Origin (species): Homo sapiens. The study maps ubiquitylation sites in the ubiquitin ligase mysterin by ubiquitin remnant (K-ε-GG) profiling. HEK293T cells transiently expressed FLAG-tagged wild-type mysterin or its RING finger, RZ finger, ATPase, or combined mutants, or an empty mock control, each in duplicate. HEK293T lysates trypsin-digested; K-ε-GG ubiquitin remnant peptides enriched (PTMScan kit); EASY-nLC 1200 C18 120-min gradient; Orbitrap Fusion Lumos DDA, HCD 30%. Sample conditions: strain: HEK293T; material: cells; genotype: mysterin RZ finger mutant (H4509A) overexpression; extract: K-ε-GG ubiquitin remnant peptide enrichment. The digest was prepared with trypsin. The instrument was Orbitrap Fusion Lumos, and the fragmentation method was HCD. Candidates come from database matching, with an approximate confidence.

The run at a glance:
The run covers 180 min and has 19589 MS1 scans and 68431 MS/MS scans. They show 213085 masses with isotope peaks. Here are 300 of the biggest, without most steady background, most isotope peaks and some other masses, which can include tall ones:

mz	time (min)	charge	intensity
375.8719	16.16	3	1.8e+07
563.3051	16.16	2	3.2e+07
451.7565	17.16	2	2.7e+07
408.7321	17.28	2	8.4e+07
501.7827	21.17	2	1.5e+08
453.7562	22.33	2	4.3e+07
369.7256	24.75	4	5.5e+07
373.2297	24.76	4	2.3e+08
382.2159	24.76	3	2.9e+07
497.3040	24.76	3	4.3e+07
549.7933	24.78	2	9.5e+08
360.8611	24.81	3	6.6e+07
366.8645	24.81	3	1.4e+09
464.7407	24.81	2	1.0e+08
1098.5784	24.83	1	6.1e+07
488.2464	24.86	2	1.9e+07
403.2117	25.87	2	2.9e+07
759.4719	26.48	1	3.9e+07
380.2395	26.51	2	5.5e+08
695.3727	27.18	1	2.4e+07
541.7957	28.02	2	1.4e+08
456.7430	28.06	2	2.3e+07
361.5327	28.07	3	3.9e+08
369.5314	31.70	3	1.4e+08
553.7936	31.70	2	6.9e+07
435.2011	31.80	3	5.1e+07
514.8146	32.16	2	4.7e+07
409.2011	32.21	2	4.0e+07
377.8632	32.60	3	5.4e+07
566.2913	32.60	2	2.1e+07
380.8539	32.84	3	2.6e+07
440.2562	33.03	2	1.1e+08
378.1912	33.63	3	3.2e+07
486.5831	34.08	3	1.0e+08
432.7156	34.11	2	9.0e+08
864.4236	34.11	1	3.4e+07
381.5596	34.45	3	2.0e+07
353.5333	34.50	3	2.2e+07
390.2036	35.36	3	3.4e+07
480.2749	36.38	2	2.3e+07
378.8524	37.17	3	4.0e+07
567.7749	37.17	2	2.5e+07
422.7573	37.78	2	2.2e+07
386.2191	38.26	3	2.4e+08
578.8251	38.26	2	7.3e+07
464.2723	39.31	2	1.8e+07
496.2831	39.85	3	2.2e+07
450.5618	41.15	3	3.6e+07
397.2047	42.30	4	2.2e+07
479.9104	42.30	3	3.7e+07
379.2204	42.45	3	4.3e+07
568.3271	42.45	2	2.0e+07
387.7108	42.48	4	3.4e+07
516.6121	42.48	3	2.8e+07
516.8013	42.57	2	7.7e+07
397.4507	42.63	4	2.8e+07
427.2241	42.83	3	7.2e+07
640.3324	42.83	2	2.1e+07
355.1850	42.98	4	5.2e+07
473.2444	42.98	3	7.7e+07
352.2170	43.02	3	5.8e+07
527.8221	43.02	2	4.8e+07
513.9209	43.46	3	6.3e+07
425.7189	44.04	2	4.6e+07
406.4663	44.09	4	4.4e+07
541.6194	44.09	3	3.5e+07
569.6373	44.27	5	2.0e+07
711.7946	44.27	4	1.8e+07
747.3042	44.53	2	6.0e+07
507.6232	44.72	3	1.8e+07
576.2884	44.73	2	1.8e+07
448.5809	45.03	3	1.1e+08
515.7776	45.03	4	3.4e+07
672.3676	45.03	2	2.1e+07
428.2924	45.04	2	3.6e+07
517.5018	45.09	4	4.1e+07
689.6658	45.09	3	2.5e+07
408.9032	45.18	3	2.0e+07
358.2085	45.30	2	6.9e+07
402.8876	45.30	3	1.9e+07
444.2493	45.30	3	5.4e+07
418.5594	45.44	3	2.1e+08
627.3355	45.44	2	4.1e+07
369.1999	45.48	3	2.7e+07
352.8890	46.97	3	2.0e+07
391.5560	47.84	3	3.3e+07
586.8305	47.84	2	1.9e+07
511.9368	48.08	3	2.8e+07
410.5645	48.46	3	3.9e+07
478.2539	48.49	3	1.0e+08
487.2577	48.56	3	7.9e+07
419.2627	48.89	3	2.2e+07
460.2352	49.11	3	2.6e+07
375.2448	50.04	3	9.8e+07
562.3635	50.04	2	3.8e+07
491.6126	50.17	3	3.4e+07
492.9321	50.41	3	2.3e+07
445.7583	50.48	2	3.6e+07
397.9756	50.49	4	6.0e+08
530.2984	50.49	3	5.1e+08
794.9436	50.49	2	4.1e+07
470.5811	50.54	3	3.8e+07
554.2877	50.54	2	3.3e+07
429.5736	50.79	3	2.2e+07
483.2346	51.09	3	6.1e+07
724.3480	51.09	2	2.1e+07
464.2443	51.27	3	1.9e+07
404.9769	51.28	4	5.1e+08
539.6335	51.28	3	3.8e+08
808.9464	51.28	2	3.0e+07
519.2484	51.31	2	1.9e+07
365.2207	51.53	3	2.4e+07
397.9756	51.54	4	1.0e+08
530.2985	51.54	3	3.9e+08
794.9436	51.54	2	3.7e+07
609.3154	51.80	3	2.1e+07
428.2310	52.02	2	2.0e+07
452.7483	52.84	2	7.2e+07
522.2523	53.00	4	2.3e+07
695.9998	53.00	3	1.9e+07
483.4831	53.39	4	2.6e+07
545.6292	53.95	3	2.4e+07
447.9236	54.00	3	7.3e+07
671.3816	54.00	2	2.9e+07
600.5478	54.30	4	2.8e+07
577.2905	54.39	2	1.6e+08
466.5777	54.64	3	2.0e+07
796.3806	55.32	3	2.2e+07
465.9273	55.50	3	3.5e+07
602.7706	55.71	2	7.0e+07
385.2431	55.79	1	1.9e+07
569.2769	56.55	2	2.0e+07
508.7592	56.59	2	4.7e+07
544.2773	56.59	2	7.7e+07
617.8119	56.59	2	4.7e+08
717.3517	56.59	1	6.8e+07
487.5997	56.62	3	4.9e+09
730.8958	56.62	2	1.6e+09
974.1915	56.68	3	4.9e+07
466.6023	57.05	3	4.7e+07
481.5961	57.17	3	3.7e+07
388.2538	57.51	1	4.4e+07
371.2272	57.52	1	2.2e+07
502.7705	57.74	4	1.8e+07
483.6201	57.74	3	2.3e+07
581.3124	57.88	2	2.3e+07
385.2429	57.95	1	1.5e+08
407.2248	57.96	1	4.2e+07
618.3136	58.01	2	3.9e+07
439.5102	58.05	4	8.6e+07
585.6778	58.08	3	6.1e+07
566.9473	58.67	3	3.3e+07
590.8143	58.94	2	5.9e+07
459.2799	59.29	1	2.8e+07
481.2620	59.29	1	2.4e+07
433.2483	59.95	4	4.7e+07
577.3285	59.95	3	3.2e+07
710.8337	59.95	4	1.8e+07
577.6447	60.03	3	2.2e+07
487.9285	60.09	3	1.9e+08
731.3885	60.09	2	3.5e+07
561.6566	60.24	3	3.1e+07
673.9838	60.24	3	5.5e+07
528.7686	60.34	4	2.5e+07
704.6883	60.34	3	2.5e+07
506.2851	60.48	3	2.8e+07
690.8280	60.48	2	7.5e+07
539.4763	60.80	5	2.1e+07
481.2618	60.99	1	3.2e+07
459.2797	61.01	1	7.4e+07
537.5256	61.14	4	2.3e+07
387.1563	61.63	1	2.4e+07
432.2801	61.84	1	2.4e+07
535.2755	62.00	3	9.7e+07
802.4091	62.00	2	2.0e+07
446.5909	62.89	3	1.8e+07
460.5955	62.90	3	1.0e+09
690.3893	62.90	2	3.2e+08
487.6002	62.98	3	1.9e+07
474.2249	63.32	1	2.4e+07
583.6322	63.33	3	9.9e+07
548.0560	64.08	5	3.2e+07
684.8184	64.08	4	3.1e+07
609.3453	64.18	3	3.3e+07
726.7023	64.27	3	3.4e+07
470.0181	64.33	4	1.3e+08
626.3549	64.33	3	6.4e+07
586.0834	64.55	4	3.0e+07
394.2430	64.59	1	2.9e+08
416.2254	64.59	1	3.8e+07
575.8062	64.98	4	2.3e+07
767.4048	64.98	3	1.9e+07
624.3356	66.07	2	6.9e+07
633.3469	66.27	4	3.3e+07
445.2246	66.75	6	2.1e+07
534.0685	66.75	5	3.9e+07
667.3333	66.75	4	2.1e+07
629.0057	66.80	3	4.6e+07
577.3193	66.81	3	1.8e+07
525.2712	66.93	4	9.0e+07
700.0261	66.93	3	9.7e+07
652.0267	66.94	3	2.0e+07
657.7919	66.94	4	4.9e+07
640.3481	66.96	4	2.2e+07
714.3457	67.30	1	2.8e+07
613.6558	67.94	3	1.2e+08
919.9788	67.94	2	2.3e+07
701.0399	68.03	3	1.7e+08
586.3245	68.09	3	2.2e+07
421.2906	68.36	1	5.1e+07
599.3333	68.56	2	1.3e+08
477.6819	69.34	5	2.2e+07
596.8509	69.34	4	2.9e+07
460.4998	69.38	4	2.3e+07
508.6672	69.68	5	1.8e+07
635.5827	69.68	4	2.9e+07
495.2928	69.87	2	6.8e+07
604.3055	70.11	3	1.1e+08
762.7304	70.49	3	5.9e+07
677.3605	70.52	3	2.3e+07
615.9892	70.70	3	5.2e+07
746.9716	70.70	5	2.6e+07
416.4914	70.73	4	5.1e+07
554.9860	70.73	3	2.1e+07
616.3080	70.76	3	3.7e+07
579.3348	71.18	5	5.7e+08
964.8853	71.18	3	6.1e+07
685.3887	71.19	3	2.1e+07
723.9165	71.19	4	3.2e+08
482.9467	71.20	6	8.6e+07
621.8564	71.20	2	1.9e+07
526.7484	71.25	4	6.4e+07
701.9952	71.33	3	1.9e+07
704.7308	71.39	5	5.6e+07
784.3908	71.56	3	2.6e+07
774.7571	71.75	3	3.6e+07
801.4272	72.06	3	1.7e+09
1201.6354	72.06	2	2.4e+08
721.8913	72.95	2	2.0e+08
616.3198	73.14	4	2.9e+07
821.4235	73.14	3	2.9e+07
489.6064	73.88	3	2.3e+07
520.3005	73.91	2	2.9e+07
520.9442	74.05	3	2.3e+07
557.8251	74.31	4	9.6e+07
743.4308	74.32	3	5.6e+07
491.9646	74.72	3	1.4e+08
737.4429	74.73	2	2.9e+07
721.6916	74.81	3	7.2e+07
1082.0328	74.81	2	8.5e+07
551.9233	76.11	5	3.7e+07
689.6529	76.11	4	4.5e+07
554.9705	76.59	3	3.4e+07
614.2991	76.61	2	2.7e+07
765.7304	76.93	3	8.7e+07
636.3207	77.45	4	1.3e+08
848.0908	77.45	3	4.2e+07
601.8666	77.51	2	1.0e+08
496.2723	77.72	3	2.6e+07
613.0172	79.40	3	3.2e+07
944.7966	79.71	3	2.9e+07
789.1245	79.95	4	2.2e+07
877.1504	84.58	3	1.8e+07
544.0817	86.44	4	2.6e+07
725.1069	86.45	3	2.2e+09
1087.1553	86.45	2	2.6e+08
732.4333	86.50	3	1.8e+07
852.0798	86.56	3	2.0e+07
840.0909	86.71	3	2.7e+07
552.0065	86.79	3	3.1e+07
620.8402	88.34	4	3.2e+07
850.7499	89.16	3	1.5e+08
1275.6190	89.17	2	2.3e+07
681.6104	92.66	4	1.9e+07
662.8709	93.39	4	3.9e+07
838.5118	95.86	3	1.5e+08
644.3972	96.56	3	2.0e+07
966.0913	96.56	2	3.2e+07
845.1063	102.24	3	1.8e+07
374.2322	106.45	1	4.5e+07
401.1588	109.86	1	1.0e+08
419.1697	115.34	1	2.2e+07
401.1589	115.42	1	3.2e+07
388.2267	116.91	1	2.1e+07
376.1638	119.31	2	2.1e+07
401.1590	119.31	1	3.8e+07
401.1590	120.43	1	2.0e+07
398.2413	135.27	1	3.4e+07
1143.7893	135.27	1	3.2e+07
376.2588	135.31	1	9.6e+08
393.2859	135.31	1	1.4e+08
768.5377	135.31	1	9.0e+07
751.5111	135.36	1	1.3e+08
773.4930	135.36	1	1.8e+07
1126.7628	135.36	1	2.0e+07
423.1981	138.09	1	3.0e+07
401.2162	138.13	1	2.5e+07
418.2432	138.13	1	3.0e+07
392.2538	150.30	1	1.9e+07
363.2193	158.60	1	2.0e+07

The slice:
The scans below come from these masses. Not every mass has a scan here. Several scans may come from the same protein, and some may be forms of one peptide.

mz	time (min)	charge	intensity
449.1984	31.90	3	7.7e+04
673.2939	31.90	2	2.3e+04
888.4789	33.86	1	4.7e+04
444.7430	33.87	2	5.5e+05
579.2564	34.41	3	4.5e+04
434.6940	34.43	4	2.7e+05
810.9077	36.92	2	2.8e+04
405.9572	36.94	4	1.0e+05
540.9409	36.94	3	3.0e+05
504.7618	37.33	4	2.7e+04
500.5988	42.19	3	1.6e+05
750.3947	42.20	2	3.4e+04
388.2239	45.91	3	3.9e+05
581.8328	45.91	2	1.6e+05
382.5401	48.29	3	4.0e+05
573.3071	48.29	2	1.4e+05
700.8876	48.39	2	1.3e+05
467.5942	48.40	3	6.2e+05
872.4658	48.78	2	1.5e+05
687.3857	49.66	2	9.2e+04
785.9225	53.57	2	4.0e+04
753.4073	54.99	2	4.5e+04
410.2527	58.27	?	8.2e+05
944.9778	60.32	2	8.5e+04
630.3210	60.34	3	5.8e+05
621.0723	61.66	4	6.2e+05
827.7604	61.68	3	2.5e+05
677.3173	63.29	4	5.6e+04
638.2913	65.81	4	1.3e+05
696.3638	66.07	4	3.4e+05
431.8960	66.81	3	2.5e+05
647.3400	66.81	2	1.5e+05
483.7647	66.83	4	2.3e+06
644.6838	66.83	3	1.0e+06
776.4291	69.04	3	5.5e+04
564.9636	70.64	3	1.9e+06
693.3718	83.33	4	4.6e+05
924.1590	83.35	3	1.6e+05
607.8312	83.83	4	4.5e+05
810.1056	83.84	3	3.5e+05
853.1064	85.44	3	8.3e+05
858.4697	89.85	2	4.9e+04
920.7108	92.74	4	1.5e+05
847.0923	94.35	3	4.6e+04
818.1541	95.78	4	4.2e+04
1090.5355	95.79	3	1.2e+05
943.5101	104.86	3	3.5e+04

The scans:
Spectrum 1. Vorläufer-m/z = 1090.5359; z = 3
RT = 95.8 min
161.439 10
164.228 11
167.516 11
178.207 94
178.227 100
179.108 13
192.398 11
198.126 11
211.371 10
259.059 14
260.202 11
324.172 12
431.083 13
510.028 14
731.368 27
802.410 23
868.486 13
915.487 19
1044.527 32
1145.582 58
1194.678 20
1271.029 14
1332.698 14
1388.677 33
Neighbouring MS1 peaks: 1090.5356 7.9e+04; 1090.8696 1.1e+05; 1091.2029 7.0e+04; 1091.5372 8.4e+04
Marked peaks: {"y10+": 1145.582, "y12+": 1388.677, "y9+": 1044.527, "y6+": 731.368, "y7+": 802.410, "b10+": 1194.678, "y8+": 915.487}
Likeliest peptide: GLEQLK[GG]AQLVAGDDEEAGWTELAEQEVAR
Probability: 90%
Other candidates: none
Protein: BLOC-2 complex member HPS6 (HPS6, Q86YV9)

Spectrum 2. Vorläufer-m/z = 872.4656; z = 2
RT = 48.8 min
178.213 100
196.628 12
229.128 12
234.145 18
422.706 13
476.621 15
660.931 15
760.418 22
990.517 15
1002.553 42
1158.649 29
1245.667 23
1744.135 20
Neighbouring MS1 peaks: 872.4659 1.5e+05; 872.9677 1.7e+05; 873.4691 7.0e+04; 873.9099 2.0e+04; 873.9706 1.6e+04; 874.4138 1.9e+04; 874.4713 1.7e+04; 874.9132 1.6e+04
Marked peaks: {"y8+": 1002.553, "y10+": 1158.649, "y11+": 1245.667, "y7+": 760.418, "y2+": 234.145}
Likeliest peptide: ALAENSGVK[GG]ANEVISK
Probability: 90%
Other candidates: none
Protein: T-complex protein 1 subunit theta (CCT8, P50990)

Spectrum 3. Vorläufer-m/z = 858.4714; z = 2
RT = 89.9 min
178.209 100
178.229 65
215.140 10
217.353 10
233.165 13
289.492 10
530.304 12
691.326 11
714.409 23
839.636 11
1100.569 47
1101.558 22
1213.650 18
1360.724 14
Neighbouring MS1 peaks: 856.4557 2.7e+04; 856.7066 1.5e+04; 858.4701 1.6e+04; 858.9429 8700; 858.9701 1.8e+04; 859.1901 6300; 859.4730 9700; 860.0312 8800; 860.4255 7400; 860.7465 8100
Marked peaks: {"y10+": 1100.569, "y6+": 714.409, "y11+": 1213.650, "y12+": 1360.724, "a2+": 215.140}
Likeliest peptide: ELLFLSNANPSLLER
Probability: 90%
Other candidates: none
Protein: Small ribosomal subunit protein mS29 (DAP3, P51398)

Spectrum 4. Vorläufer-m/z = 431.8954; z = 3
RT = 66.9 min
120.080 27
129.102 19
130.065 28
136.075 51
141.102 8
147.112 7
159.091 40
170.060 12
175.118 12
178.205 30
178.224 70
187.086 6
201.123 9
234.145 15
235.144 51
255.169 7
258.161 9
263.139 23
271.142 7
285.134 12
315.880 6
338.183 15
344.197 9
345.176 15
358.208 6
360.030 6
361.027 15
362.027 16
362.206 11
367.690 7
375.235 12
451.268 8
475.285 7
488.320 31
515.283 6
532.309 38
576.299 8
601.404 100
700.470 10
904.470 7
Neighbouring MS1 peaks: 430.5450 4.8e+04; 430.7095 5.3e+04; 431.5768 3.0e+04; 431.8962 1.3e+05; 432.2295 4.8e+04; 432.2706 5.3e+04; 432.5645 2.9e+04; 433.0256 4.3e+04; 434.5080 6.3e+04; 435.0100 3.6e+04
Marked peaks: {"imm. W": 159.091, "y5+": 532.309, "imm. F": 120.080, "y1-H2O+": 129.102, "y2+": 234.145, "y3-NH3+": 345.176, "y3+": 362.206, "y3-H2O+": 344.197, "b3+": 576.299, "y1+": 147.112, "y4+": 475.285, "y7+": 904.470, "y5-NH3+": 515.283}
Likeliest peptide: FK[GG]WWGLQSK
Probability: 99%
Other candidates: none
Protein: Phosphatidylinositol transfer protein beta isoform (PITPNB, P48739)

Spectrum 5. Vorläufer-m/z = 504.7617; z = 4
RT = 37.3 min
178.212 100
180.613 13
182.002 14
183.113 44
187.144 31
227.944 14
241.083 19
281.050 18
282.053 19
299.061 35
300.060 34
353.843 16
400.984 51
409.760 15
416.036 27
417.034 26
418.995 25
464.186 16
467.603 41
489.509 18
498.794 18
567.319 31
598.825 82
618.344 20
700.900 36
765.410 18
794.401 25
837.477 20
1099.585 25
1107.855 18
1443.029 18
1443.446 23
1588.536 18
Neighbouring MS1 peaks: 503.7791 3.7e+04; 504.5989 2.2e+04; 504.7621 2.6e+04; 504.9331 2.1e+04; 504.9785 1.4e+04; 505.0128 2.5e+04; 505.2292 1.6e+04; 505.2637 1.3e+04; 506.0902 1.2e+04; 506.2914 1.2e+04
Marked peaks: {"y11+++": 467.603, "y11++": 700.900, "y8++": 567.319, "y7++": 498.794}
Likeliest peptide: EVEEEPGIHSLK[GG]HNKR
Probability: 50%
Other candidates: EVEEEPGIHSLKHNK[GG]R (confidence 40%)
These differ only in where the modification sits.
Protein: Hypoxia up-regulated protein 1 (HYOU1, Q9Y4L1)

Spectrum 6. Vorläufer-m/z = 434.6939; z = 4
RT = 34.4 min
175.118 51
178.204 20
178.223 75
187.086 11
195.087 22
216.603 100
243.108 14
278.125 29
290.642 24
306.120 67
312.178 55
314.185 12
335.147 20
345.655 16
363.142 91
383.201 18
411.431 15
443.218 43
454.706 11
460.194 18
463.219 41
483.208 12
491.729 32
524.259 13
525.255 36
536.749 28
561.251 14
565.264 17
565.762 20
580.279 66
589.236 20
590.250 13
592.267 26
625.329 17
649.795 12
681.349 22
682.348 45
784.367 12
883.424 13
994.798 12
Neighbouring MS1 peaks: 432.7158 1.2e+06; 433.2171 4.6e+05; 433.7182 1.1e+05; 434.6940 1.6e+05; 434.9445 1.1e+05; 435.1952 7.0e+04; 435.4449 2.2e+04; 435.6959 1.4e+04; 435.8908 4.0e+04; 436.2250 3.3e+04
Marked peaks: {"b4-H2O+": 363.142, "b3-H2O+": 306.120, "y4+": 580.279, "y2+": 312.178, "y1+": 175.118, "y3+": 443.218, "y6++": 491.729, "y4++": 290.642, "internal GH": 195.087, "y7++ 13C": 565.762, "b6-H2O+": 589.236, "b5-H2O+": 460.194, "y7++": 565.264, "y6-NH3++": 483.208}
Likeliest peptide: EGHGPEFC[Carbamidomethyl]K[GG]HMHR
Probability: 99%
Other candidates: none
Protein: DNA-dependent metalloprotease SPRTN (SPRTN, Q9H040)

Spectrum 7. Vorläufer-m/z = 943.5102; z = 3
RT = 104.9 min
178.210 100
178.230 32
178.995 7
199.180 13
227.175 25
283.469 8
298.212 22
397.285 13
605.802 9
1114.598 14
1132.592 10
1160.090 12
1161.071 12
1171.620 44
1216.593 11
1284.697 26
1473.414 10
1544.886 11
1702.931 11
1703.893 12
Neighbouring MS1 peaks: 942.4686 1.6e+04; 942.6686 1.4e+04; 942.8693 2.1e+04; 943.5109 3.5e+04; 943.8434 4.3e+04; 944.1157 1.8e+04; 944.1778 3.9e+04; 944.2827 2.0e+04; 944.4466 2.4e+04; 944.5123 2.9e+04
Marked peaks: {"y10+": 1171.620, "y11+": 1284.697, "b2+": 227.175, "b3+": 298.212, "y9+": 1114.598, "b4+": 397.285, "a2+": 199.180, "y21++": 1160.090, "y15+": 1702.931}
Likeliest peptide: LIAVIGDEDTVTGFLLGGIGELNK[GG]NR
Probability: 90%
Other candidates: none
Protein: V-type proton ATPase subunit F (ATP6V1F, Q16864)

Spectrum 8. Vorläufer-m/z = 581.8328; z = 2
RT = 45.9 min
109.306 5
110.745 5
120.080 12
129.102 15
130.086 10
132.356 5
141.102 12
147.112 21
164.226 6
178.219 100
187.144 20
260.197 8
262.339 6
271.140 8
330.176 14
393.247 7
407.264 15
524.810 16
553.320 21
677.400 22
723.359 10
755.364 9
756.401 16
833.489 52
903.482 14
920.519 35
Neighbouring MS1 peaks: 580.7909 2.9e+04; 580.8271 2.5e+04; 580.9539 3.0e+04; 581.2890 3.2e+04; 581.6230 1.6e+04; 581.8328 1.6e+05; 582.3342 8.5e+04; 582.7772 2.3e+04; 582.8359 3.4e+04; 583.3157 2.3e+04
Marked peaks: {"y8+": 833.489, "y9+": 920.519, "y6+": 677.400, "y1+": 147.112, "b7+": 756.401, "y3+": 407.264, "y1-H2O+": 129.102, "b2+": 330.176, "b8+": 903.482, "imm. F": 120.080, "y1-NH3+": 130.086, "y2+": 260.197, "internal VGN": 271.140}
Likeliest peptide: K[GG]SGVGNVFIK
Probability: 99%
Other candidates: none
Protein: Polyadenylate-binding protein 4 (PABPC4, Q13310) (or a close relative)

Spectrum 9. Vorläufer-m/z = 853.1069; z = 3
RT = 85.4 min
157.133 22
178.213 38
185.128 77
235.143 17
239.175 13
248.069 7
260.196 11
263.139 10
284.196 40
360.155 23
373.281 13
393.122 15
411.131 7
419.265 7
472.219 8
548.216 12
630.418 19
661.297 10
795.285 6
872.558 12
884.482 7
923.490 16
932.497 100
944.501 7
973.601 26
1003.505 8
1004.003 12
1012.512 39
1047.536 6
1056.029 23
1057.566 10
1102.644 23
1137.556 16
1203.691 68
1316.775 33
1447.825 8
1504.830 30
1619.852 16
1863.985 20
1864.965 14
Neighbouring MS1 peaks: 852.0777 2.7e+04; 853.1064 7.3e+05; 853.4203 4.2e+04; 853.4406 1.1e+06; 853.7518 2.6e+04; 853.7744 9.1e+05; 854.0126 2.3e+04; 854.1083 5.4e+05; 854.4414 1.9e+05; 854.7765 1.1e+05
Marked peaks: {"y16++": 932.497, "b2+": 185.128, "y10+": 1203.691, "b3+": 284.196, "y17++": 1012.512, "y11+": 1316.775, "y13+": 1504.830, "y8+": 973.601, "y9+": 1102.644, "internal PFD": 360.155, "y18++": 1056.029, "a2+": 157.133, "y16+": 1863.985, "y6+": 630.418, "internal VY-CO": 235.143, "y19++": 1137.556, "y14+": 1619.852, "y16-H2O++": 923.490, "internal YSC[Carbamidomethyl]-H2O": 393.122, "y3+": 373.281, "y17-NH3++": 1004.003, "y7+": 872.558, "internal PFDGM": 548.216, "y2+": 260.196, "internal VY": 263.139, "internal PFDGMI": 661.297, "y17-H2O++": 1003.505, "y12+": 1447.825, "internal SC[Carbamidomethyl]": 248.069, "internal YSC[Carbamidomethyl]": 411.131}
Likeliest peptide: IAVYSC[Carbamidomethyl]PFDGMITETK[GG]GTVLIK
Probability: 99%
Other candidates: none
Protein: T-complex protein 1 subunit theta (CCT8, P50990)

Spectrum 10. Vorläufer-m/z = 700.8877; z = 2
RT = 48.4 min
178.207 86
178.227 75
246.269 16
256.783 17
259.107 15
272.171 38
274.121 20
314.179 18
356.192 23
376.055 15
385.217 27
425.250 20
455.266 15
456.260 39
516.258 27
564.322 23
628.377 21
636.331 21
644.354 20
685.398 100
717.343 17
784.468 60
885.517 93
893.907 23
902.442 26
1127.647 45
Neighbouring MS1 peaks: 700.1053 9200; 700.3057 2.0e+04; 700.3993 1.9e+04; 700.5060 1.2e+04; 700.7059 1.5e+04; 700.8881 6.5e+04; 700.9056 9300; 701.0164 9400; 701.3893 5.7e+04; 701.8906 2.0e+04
Marked peaks: {"y7+": 685.398, "y9+": 885.517, "y8+": 784.468, "y10+": 1127.647, "y2+": 272.171, "b3+": 516.258, "y10++": 564.322, "y6+": 628.377, "y11++": 644.354, "b2+": 274.121}
Likeliest peptide: LC[Carbamidomethyl]K[GG]TVGATALPR
Probability: 99%
Other candidates: none
Protein: T-complex protein 1 subunit theta (CCT8, P50990)

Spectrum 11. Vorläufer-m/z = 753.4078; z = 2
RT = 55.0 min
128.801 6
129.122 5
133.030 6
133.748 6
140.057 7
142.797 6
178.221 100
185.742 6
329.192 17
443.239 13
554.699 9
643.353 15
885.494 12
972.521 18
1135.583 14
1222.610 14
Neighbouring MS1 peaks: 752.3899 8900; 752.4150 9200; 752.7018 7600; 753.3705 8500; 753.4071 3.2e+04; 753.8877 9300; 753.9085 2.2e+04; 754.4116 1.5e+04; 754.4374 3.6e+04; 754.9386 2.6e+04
Marked peaks: {"y8+": 972.521, "y3+": 329.192, "y6+": 643.353, "y10+": 1222.610, "y9+": 1135.583, "y4+": 443.239, "y7+": 885.494}
Likeliest peptide: LGLSYSK[GG]SLNPGR
Probability: 99%
Other candidates: none
Protein: BLOC-2 complex member HPS6 (HPS6, Q86YV9)

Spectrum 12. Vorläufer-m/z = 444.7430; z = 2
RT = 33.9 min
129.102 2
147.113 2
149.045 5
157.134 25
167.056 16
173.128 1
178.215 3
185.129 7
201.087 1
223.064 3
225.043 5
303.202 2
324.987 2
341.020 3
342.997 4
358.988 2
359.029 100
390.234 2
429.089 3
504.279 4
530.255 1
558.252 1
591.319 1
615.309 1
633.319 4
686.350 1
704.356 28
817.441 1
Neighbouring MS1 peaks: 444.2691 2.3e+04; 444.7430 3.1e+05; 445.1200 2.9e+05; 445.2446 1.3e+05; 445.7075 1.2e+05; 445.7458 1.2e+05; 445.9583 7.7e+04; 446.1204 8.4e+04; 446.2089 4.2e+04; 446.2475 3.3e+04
Marked peaks: {"y7+": 704.356, "a2+": 157.134, "b2+": 185.129, "y6+": 633.319, "y5+": 504.279, "y4+": 390.234, "y1-H2O+": 129.102, "y1+": 147.113, "y3+": 303.202, "y8+": 817.441, "y6-H2O+": 615.309, "y7-H2O+": 686.350}
Likeliest peptide: ALAENSGVK
Probability: 99%
Other candidates: none
Protein: T-complex protein 1 subunit theta (CCT8, P50990)

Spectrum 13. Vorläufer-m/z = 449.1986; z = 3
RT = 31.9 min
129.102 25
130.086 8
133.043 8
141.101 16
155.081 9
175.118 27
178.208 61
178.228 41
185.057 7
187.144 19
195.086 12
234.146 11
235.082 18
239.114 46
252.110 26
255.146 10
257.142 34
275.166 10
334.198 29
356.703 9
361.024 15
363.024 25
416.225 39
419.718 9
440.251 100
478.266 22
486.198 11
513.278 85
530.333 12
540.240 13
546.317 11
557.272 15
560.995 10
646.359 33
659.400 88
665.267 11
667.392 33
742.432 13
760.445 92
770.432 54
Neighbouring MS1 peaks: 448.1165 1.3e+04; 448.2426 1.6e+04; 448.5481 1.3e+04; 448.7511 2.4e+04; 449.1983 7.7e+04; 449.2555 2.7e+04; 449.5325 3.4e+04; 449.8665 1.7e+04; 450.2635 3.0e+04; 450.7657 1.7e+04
Marked peaks: {"y5+": 513.278, "y4+": 416.225, "y5++": 257.142, "y1+": 175.118, "b4-H2O+": 540.240, "y2-NH3+": 255.146, "imm. C(cam)": 133.043}
Likeliest peptide: EAK[GG]DC[Carbamidomethyl]DPGSPR
Probability: 90%
Other candidates: none
Protein: Vigilin (HDLBP, Q00341)

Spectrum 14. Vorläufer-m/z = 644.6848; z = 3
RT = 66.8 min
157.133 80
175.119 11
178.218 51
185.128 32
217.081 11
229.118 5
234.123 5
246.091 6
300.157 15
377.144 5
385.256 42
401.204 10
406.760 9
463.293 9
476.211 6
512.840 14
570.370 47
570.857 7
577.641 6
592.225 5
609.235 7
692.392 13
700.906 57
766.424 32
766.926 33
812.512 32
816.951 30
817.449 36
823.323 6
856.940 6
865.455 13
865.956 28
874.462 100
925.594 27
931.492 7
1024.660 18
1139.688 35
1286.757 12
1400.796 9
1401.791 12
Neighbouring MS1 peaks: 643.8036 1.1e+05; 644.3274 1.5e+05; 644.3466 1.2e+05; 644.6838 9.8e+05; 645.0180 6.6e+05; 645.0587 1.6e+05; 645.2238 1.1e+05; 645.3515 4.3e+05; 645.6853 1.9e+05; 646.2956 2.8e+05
Marked peaks: {"y14++": 874.462, "a2+": 157.133, "y11++": 700.906, "y5+": 570.370, "y3+": 385.256, "y13++ 13C": 817.449, "y9+": 1139.688, "y12++ 13C": 766.926, "b2+": 185.128, "y6+": 812.512, "y12++": 766.424, "y13++": 816.951, "y14-NH3++": 865.956, "y7+": 925.594, "y8+": 1024.660, "b3+": 300.157, "y8++": 512.840, "y11-NH3++": 692.392, "y14-H2O++": 865.455, "y11+ 13C": 1401.791, "y10+": 1286.757, "y1+": 175.119, "internal DT": 217.081, "b4+": 401.204, "y11+": 1400.796, "y6++": 406.760, "internal NFDV": 476.211, "internal MN": 246.091, "internal NFD": 377.144, "internal LD": 229.118}
Likeliest peptide: ALDTMNFDVIK[GG]GKPIR
Probability: 98%
Other candidates: none
Protein: Polyadenylate-binding protein 4 (PABPC4, Q13310)

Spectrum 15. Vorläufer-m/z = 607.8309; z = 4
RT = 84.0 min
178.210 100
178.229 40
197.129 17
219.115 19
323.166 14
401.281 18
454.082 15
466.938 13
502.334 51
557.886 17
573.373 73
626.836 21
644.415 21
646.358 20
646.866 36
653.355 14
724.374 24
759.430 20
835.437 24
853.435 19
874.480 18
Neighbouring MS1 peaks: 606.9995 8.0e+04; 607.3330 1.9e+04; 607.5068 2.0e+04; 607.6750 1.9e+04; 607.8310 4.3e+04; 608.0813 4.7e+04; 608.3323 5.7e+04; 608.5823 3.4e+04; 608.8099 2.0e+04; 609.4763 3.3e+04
Marked peaks: {"y5+": 573.373, "y4+": 502.334, "b6+": 724.374, "b13++": 835.437, "y6+": 644.415, "y7+": 759.430, "a2+": 219.115, "b7+": 853.435, "y3+": 401.281}
Likeliest peptide: M[Oxidation]VINHLEK[GG]LFVTNDAATILR
Probability: 90%
Other candidates: none
Protein: T-complex protein 1 subunit theta (CCT8, P50990)

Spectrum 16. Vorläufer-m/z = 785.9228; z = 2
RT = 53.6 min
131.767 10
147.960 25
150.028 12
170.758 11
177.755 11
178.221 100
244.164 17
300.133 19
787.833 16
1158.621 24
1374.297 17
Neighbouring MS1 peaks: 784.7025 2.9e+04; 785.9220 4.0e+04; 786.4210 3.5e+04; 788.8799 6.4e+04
Marked peaks: {"y9+": 1158.621, "b3+": 300.133, "y2+": 244.164}
Likeliest peptide: GQNLAK[GG]ITQQMPK
Probability: 90%
Other candidates: none
Protein: Vigilin (HDLBP, Q00341)

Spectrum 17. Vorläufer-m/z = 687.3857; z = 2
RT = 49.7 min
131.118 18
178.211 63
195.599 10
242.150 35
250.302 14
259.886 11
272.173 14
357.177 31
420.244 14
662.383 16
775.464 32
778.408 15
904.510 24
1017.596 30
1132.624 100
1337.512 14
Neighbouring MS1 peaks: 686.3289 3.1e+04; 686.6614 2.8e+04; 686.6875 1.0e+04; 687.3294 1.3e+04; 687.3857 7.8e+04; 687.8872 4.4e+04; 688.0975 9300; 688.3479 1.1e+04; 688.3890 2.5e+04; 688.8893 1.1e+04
Marked peaks: {"y9+": 1132.624, "b2+": 242.150, "y6+": 775.464, "b3+": 357.177, "y8+": 1017.596, "y7+": 904.510, "y5+": 662.383, "y4+": 420.244}
Likeliest peptide: LQDLELK[GG]TATK
Probability: 98%
Other candidates: none
Protein: Vigilin (HDLBP, Q00341)

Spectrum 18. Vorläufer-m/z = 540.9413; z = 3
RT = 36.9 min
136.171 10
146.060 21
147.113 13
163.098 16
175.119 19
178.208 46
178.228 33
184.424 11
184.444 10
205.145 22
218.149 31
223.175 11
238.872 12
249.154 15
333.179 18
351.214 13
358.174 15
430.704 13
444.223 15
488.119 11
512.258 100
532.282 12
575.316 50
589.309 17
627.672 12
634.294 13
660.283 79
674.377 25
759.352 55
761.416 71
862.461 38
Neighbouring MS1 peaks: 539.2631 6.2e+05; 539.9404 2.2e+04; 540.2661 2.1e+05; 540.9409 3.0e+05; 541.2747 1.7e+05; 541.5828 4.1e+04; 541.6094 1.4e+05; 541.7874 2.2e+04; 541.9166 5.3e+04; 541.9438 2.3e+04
Marked peaks: {"b6+": 660.283, "y6+": 761.416, "b7+": 759.352, "y4+": 575.316, "y7+": 862.461, "y2+": 218.149, "y5+": 674.377, "y3+": 333.179, "internal K[GG]D": 358.174, "y1+": 147.113, "b8++": 430.704}
Likeliest peptide: KETEGDVTSVK[GG]DAK
Probability: 99%
Other candidates: none
Protein: T-complex protein 1 subunit theta (CCT8, P50990)

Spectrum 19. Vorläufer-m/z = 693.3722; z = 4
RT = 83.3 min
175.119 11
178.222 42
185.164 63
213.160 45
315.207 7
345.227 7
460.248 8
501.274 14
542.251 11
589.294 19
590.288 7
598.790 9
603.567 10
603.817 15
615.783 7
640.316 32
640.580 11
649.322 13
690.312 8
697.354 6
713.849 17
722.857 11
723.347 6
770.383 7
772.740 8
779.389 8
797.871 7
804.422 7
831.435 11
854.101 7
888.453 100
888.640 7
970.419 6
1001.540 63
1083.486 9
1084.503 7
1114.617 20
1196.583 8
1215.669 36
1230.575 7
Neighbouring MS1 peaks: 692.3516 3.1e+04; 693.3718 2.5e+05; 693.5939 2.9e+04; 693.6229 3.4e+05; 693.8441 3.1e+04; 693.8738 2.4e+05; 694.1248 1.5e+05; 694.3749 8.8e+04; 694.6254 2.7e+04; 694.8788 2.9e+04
Marked peaks: {"y7+": 888.453, "y8+": 1001.540, "a2+": 185.164, "b2+": 213.160, "y10+": 1215.669, "y9+": 1114.617, "y5+": 589.294, "y21++++ 13C": 603.817, "y8++": 501.274, "y6+": 831.435, "y1+": 175.119, "y21++++": 603.567, "b11-H2O++": 598.790, "y4+": 460.248, "b11-H2O+": 1196.583, "y3+": 345.227, "y21+++": 804.422}
Likeliest peptide: VIFPAAEDKDQDLITIIGK[GG]EDAVR
Probability: 90%
Other candidates: none
Protein: Vigilin (HDLBP, Q00341)

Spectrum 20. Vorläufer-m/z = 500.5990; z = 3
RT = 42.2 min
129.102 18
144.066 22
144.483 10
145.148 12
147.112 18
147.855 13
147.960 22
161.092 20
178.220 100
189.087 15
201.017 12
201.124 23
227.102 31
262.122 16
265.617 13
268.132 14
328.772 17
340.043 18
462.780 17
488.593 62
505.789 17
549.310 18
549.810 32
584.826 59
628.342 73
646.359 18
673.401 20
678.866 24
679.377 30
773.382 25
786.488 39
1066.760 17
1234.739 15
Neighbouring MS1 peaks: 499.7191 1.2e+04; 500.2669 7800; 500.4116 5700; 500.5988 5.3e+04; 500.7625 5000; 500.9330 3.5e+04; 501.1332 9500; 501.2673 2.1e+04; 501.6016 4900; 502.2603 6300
Marked peaks: {"y11++": 628.342, "y10++": 584.826, "y6+": 786.488, "b2-H2O+": 227.102, "y12++": 678.866, "b1+": 144.066, "y5+": 673.401, "y9++": 549.310, "y1-H2O+": 129.102, "y1+": 147.112, "y8++": 505.789}
Likeliest peptide: [Acetyl]-TTSASSHLNK[GG]GIK
Probability: 95%
Other candidates: [Acetyl]-TTSASSHLNKGIK[GG] (confidence 5%)
These differ only in where the modification sits.
Protein: Glutamine synthetase (GLUL, P15104)

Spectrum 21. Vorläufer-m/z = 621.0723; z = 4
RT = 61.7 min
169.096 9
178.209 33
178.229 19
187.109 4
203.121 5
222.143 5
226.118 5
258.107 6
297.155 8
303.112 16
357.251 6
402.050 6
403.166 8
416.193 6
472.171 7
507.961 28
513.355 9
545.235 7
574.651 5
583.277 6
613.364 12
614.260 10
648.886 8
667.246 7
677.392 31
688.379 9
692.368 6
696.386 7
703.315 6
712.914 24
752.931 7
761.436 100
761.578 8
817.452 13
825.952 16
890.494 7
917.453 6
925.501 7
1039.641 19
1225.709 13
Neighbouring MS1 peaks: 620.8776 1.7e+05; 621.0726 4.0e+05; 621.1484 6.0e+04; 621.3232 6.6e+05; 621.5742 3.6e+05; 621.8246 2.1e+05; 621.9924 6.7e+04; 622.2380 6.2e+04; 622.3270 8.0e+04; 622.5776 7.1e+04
Marked peaks: {"y13++": 761.436, "y11++": 677.392, "y13+++": 507.961, "y12++": 712.914, "y8+": 1039.641, "y14++": 825.952, "b3+": 303.112, "y9+": 1225.709, "y14-NH3++": 817.452, "y9++": 613.364, "b6-H2O+": 614.260, "y4+": 513.355, "internal PA": 169.096, "internal C[Carbamidomethyl]LE": 403.166, "internal PAGA": 297.155, "y10++": 648.886, "y16++": 925.501, "b5+": 545.235, "y13-NH3++": 752.931, "b4+": 416.193, "b7+": 703.315, "internal QE": 258.107, "y3+": 357.251, "internal PAG": 226.118}
Likeliest peptide: AAC[Carbamidomethyl]LESAQEPAGAWGNK[GG]IRPIK
Probability: 99%
Other candidates: none
Protein: Vigilin (HDLBP, Q00341)

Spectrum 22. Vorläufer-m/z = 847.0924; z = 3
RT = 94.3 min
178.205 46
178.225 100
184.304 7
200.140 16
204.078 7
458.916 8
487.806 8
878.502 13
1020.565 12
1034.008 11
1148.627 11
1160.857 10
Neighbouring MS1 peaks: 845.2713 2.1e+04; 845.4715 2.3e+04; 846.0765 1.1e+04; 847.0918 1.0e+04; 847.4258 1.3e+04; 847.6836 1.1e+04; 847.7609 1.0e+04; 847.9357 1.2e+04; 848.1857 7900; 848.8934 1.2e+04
Marked peaks: {"a2+": 200.140, "y7+": 878.502, "y9+": 1020.565, "y10+": 1148.627}
Likeliest peptide: NINADEAAAMGAVYQAAALSK[GG]AFK
Probability: 50%
Other candidates: NINADEAAAMGAVYQAAALSKAFK[GG] (confidence 10%)
These differ only in where the modification sits.
Protein: Hypoxia up-regulated protein 1 (HYOU1, Q9Y4L1), if the peptide is right

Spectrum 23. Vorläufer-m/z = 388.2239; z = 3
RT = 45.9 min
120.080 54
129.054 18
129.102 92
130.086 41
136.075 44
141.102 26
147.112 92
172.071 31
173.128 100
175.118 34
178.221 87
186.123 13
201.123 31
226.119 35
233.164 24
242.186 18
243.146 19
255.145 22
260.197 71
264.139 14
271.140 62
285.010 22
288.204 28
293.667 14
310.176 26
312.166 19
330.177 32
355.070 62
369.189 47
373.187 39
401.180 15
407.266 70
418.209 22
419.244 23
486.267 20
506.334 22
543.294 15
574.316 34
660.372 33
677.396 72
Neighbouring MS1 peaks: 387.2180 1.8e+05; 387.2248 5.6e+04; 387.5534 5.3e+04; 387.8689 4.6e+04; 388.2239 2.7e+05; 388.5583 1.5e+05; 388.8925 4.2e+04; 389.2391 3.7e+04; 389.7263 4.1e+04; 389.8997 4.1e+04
The same neutral mass as scan 8, in a different charge state and at about the same time. The peaks in common include that scan's b2+, y1+, y2+, y3+ and y6+.
Marked peaks: {"y1-H2O+": 129.102, "y1+": 147.112, "y6+": 677.396, "y2+": 260.197, "y3+": 407.266, "internal VGN": 271.140, "imm. F": 120.080, "b3-H2O+": 369.189, "y1-NH3+": 130.086, "y6-NH3+": 660.372, "b2+": 330.177, "y4+": 506.334, "internal GNVF": 418.209, "b4+": 486.267, "b2-H2O+": 312.166, "y2-H2O+": 242.186}
Likeliest peptide: K[GG]SGVGNVFIK
Probability: 99%
Other candidates: none
Protein: Polyadenylate-binding protein 4 (PABPC4, Q13310) (or a close relative)

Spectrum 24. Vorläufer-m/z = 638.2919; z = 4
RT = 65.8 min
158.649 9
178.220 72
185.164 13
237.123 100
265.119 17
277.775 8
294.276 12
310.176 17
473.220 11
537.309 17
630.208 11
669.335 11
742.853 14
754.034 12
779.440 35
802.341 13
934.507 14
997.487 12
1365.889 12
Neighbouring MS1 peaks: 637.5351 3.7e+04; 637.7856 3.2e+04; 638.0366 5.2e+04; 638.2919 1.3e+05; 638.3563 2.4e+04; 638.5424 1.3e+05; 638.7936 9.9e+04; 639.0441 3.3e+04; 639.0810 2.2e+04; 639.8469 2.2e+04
Marked peaks: {"a2+": 237.123, "y5+": 779.440, "b2+": 265.119, "y4+": 537.309, "y2+": 310.176, "y11++": 742.853}
Likeliest peptide: TYDATTHFETTC[Carbamidomethyl]DDIK[GG]NIYK
Probability: 90%
Other candidates: none
Protein: Rab GDP dissociation inhibitor beta (GDI2, P50395)

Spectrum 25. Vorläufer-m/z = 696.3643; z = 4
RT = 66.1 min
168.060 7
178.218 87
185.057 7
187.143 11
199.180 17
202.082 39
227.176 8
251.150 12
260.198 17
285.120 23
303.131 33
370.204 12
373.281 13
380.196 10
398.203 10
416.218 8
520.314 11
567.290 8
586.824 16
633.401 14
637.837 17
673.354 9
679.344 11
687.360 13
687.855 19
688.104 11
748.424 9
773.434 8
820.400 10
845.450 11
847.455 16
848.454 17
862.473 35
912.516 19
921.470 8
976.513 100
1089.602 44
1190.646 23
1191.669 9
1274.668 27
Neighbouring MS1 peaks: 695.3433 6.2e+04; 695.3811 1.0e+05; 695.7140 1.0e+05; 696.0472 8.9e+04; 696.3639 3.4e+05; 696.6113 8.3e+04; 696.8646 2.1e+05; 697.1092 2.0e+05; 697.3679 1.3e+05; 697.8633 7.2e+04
Marked peaks: {"y8+": 976.513, "y9+": 1089.602, "y2+": 260.198, "y7+": 848.454, "y22+++": 847.455, "b6+": 673.354, "b8++": 416.218}
Likeliest peptide: ELTSKNSALEYQLSEIQKSNMQIK
Probability: 90%
Other candidates: none
Protein: Cilium assembly protein DZIP1 (DZIP1, Q86YF9)

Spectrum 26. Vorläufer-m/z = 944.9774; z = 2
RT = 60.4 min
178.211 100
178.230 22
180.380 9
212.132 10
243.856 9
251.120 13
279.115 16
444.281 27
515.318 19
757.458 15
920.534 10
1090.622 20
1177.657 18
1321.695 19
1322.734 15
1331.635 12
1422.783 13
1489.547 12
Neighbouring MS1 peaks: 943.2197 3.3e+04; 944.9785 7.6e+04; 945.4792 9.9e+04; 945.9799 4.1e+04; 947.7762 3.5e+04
Marked peaks: {"y4+": 444.281, "y9+": 1090.622, "y12+": 1321.695, "y5+": 515.318, "y10+": 1177.657, "b2+": 279.115, "y6+": 757.458, "a2+": 251.120}
Likeliest peptide: MFTSTGSSGLYK[GG]APLSK
Probability: 99%
Other candidates: none
Protein: Ubiquitin-associated domain-containing protein 2 (UBAC2, Q8NBM4)

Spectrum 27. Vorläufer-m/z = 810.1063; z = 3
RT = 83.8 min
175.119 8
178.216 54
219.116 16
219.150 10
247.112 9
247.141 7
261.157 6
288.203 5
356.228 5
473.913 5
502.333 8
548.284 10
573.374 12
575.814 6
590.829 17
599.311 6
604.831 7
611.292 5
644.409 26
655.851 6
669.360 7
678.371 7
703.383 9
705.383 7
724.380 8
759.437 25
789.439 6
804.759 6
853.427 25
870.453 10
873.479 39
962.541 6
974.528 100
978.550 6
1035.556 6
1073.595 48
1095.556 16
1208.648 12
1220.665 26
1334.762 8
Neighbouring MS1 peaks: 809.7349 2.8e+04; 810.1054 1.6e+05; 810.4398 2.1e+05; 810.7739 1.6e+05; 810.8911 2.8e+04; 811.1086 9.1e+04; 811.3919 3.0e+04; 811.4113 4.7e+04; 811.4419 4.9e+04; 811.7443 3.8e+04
Same neutral mass as scan 15, in a different charge state and at about the same time. The peaks in common include that scan's b6+, b7+, y4+, y5+, y6+ and y7+.
Marked peaks: {"y9+": 974.528, "y10+": 1073.595, "y8+": 873.479, "y11+": 1220.665, "y6+": 644.409, "y7+": 759.437, "b7+": 853.427, "a2+": 219.116, "b8+": 1095.556, "y5+": 573.374, "b9+": 1208.648, "b8++": 548.284, "b2+": 247.112, "y1+": 175.119, "b6+": 724.380, "y4+": 502.333, "b9++": 604.831, "b10-H2O++": 669.360, "y2+": 288.203, "internal K[GG]L": 356.228, "b5+": 611.292}
Likeliest peptide: M[Oxidation]VINHLEK[GG]LFVTNDAATILR
Probability: 99%
Other candidates: none
Protein: T-complex protein 1 subunit theta (CCT8, P50990)

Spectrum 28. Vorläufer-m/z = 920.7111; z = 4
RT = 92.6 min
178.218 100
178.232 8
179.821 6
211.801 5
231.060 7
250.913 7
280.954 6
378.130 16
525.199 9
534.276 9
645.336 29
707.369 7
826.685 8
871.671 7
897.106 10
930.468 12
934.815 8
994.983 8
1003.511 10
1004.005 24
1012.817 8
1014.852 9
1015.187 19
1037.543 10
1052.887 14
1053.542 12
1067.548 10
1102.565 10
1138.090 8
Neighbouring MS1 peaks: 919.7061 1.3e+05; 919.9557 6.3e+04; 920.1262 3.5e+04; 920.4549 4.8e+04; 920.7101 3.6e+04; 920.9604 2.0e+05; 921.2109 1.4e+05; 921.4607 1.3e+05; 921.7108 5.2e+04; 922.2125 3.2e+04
Marked peaks: {"y5+": 645.336, "y18++ 13C": 1004.005, "y25+++ 13C": 1015.187, "b3+": 378.130, "y8+": 930.468, "y18++": 1003.511, "y9+": 1067.548, "b4+": 525.199, "y9++": 534.276, "y25+++": 1014.852, "y18-NH3++": 994.983, "b2+": 231.060}
Likeliest peptide: DDFFIK[GG]IETWHKPDLGTLENVHGLDPNTWK
Probability: 65%
Other candidates: DDFFIKIETWHK[GG]PDLGTLENVHGLDPNTWK (confidence 25%)
These differ only in where the modification sits.
Protein: Phosphatidylinositol transfer protein beta isoform (PITPNB, P48739)

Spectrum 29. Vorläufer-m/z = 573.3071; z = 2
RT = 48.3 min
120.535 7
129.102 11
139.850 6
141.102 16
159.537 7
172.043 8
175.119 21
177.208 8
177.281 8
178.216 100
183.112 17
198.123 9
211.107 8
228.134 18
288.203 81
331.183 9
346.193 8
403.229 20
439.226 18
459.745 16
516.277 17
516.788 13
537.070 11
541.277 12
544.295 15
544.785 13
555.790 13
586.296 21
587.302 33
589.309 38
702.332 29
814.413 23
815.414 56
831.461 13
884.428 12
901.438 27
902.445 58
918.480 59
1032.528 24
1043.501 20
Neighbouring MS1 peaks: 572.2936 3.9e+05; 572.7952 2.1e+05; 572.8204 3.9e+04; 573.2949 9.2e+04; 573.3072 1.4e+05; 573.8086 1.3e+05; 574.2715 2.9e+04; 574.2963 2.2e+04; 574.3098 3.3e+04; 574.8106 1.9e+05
Marked peaks: {"y2+": 288.203, "y6+": 918.480, "y4+": 589.309, "y7+": 1032.528, "y5-NH3+": 814.413, "y1+": 175.119, "y3+": 403.229, "b2+": 228.134, "y6++": 459.745, "b2-NH3+": 211.107}
Likeliest peptide: LNSK[GG]WDLR
Probability: 99%
Other candidates: none
Protein: T-complex protein 1 subunit theta (CCT8, P50990)

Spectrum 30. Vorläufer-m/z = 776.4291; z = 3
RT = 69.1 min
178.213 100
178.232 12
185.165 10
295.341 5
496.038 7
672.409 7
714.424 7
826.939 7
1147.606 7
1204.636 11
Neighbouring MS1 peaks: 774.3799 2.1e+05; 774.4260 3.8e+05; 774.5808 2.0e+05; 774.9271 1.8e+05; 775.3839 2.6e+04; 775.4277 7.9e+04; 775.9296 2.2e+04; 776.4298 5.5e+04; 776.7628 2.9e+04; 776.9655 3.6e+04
Marked peaks: {"y11+": 1204.636, "a2+": 185.165, "y10+": 1147.606, "y6+": 672.409, "b6+": 714.424}
Likeliest peptide: VISTAK[GG]APGAIGPYSQAVLVDR
Probability: 60%
Other candidates: none
Protein: 2-iminobutanoate/2-iminopropanoate deaminase (RIDA, P52758), if the peptide is right

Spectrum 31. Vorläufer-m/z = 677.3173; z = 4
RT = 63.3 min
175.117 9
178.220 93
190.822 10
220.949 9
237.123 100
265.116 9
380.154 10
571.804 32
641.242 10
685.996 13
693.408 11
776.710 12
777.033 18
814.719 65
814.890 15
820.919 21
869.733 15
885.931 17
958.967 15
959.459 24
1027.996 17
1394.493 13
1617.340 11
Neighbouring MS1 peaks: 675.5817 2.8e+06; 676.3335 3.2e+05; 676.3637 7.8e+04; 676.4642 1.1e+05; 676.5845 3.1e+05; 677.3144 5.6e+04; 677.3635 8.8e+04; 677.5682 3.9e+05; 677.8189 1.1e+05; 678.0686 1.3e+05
Compared with scan 24, the neutral mass is about 156.10 Da heavier. Recurring here: that scan's b2+. Moved by the same mass, divided by the ion's charge: scan 24's y4+ to 693.408 (y5+ here), y11++ to 820.919 (y12++ here).
Marked peaks: {"a2+": 237.123, "y19+++": 814.719, "y12++": 820.919, "y14++": 958.967, "y5+": 693.408, "y1+": 175.117, "b2+": 265.116}
Likeliest peptide: TYDATTHFETTC[Carbamidomethyl]DDIK[GG]NIYKR
Probability: 65%
Other candidates: TYDATTHFETTC[Carbamidomethyl]DDIKNIYK[GG]R (confidence 25%)
These differ only in where the modification sits.
Protein: Rab GDP dissociation inhibitor beta (GDI2, P50395)

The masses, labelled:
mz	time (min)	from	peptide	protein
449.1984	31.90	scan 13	EAK[GG]DC[Carbamidomethyl]DPGSPR	HDLBP
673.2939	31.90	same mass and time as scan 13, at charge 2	EAK[GG]DC[Carbamidomethyl]DPGSPR	HDLBP
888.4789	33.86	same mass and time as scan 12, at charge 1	ALAENSGVK	CCT8
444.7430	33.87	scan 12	ALAENSGVK	CCT8
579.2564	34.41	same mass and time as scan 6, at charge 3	EGHGPEFC[Carbamidomethyl]K[GG]HMHR	SPRTN
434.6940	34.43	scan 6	EGHGPEFC[Carbamidomethyl]K[GG]HMHR	SPRTN
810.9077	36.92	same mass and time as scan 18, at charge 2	KETEGDVTSVK[GG]DAK	CCT8
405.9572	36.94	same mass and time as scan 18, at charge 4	KETEGDVTSVK[GG]DAK	CCT8
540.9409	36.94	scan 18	KETEGDVTSVK[GG]DAK	CCT8
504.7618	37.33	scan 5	EVEEEPGIHSLK[GG]HNKR (site uncertain)	HYOU1
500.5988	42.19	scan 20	[Acetyl]-TTSASSHLNK[GG]GIK (site uncertain)	GLUL
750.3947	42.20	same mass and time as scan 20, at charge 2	[Acetyl]-TTSASSHLNK[GG]GIK (site uncertain)	GLUL
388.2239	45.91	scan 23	K[GG]SGVGNVFIK	PABPC4 (or a close relative)
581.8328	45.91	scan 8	K[GG]SGVGNVFIK	PABPC4 (or a close relative)
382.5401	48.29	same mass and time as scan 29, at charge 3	LNSK[GG]WDLR	CCT8
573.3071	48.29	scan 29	LNSK[GG]WDLR	CCT8
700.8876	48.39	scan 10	LC[Carbamidomethyl]K[GG]TVGATALPR	CCT8
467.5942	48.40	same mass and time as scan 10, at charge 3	LC[Carbamidomethyl]K[GG]TVGATALPR	CCT8
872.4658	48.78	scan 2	ALAENSGVK[GG]ANEVISK	CCT8
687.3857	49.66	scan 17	LQDLELK[GG]TATK	HDLBP
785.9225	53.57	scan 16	GQNLAK[GG]ITQQMPK	HDLBP
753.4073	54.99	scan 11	LGLSYSK[GG]SLNPGR	HPS6
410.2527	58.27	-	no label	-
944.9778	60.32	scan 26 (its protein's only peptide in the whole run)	MFTSTGSSGLYK[GG]APLSK	UBAC2 (rests on one peptide)
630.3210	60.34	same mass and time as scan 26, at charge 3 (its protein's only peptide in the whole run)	MFTSTGSSGLYK[GG]APLSK	UBAC2 (rests on one peptide)
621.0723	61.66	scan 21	AAC[Carbamidomethyl]LESAQEPAGAWGNK[GG]IRPIK	HDLBP
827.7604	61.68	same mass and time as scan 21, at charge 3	AAC[Carbamidomethyl]LESAQEPAGAWGNK[GG]IRPIK	HDLBP
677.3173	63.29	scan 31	TYDATTHFETTC[Carbamidomethyl]DDIK[GG]NIYKR (site uncertain)	GDI2
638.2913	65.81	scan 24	TYDATTHFETTC[Carbamidomethyl]DDIK[GG]NIYK	GDI2
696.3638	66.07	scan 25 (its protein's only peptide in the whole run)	ELTSKNSALEYQLSEIQKSNMQIK	DZIP1 (rests on one peptide)
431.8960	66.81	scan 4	FK[GG]WWGLQSK	PITPNB
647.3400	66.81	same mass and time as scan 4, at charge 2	FK[GG]WWGLQSK	PITPNB
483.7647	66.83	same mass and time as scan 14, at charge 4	ALDTMNFDVIK[GG]GKPIR	PABPC4
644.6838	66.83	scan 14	ALDTMNFDVIK[GG]GKPIR	PABPC4
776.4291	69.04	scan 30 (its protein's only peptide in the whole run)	VISTAK[GG]APGAIGPYSQAVLVDR (uncertain)	RIDA, if the peptide is right (rests on one peptide)
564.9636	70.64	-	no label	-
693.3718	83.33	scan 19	VIFPAAEDKDQDLITIIGK[GG]EDAVR	HDLBP
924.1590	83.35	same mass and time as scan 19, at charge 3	VIFPAAEDKDQDLITIIGK[GG]EDAVR	HDLBP
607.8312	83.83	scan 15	M[Oxidation]VINHLEK[GG]LFVTNDAATILR	CCT8
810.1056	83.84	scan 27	M[Oxidation]VINHLEK[GG]LFVTNDAATILR	CCT8
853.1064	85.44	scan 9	IAVYSC[Carbamidomethyl]PFDGMITETK[GG]GTVLIK	CCT8
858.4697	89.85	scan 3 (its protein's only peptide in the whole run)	ELLFLSNANPSLLER	DAP3 (rests on one peptide)
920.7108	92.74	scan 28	DDFFIK[GG]IETWHKPDLGTLENVHGLDPNTWK (site uncertain)	PITPNB
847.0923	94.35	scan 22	NINADEAAAMGAVYQAAALSK[GG]AFK (only a guess)	HYOU1, if the peptide is right
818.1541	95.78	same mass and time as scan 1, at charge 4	GLEQLK[GG]AQLVAGDDEEAGWTELAEQEVAR	HPS6
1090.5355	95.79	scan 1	GLEQLK[GG]AQLVAGDDEEAGWTELAEQEVAR	HPS6
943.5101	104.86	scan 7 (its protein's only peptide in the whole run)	LIAVIGDEDTVTGFLLGGIGELNK[GG]NR	ATP6V1F (rests on one peptide)

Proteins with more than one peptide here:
- Scans 1 and 11: 2 peptides of BLOC-2 complex member HPS6 (HPS6, Q86YV9). These scans cover residues 233-245 and 464-492 of its 775 residues.
- Scans 2, 9, 10, 12, 15, 18, 27 and 29: 7 peptides of T-complex protein 1 subunit theta (CCT8, P50990). These scans cover residues 55-74, 225-260, 315-322, 324-335 and 451-466 of its 548 residues.
- Scans 4 and 28: 2 peptides of Phosphatidylinositol transfer protein beta isoform (PITPNB, P48739). These scans cover residues 105-134 and 200-208 of its 271 residues.
- Scans 8, 14 and 23: 2 peptides of Polyadenylate-binding protein 4 (PABPC4, Q13310). These scans cover residues 68-83 and 95-104 of its 644 residues. 1 of the peptides could also come from a close relative.
- Scans 13, 16, 17, 19 and 21: 5 peptides of Vigilin (HDLBP, Q00341). These scans cover residues 51-72, 173-183, 384-396, 761-784 and 936-946 of its 1268 residues.
- Scans 24 and 31: 2 peptides of Rab GDP dissociation inhibitor beta (GDI2, P50395). These scans cover residues 403-423 of its 445 residues.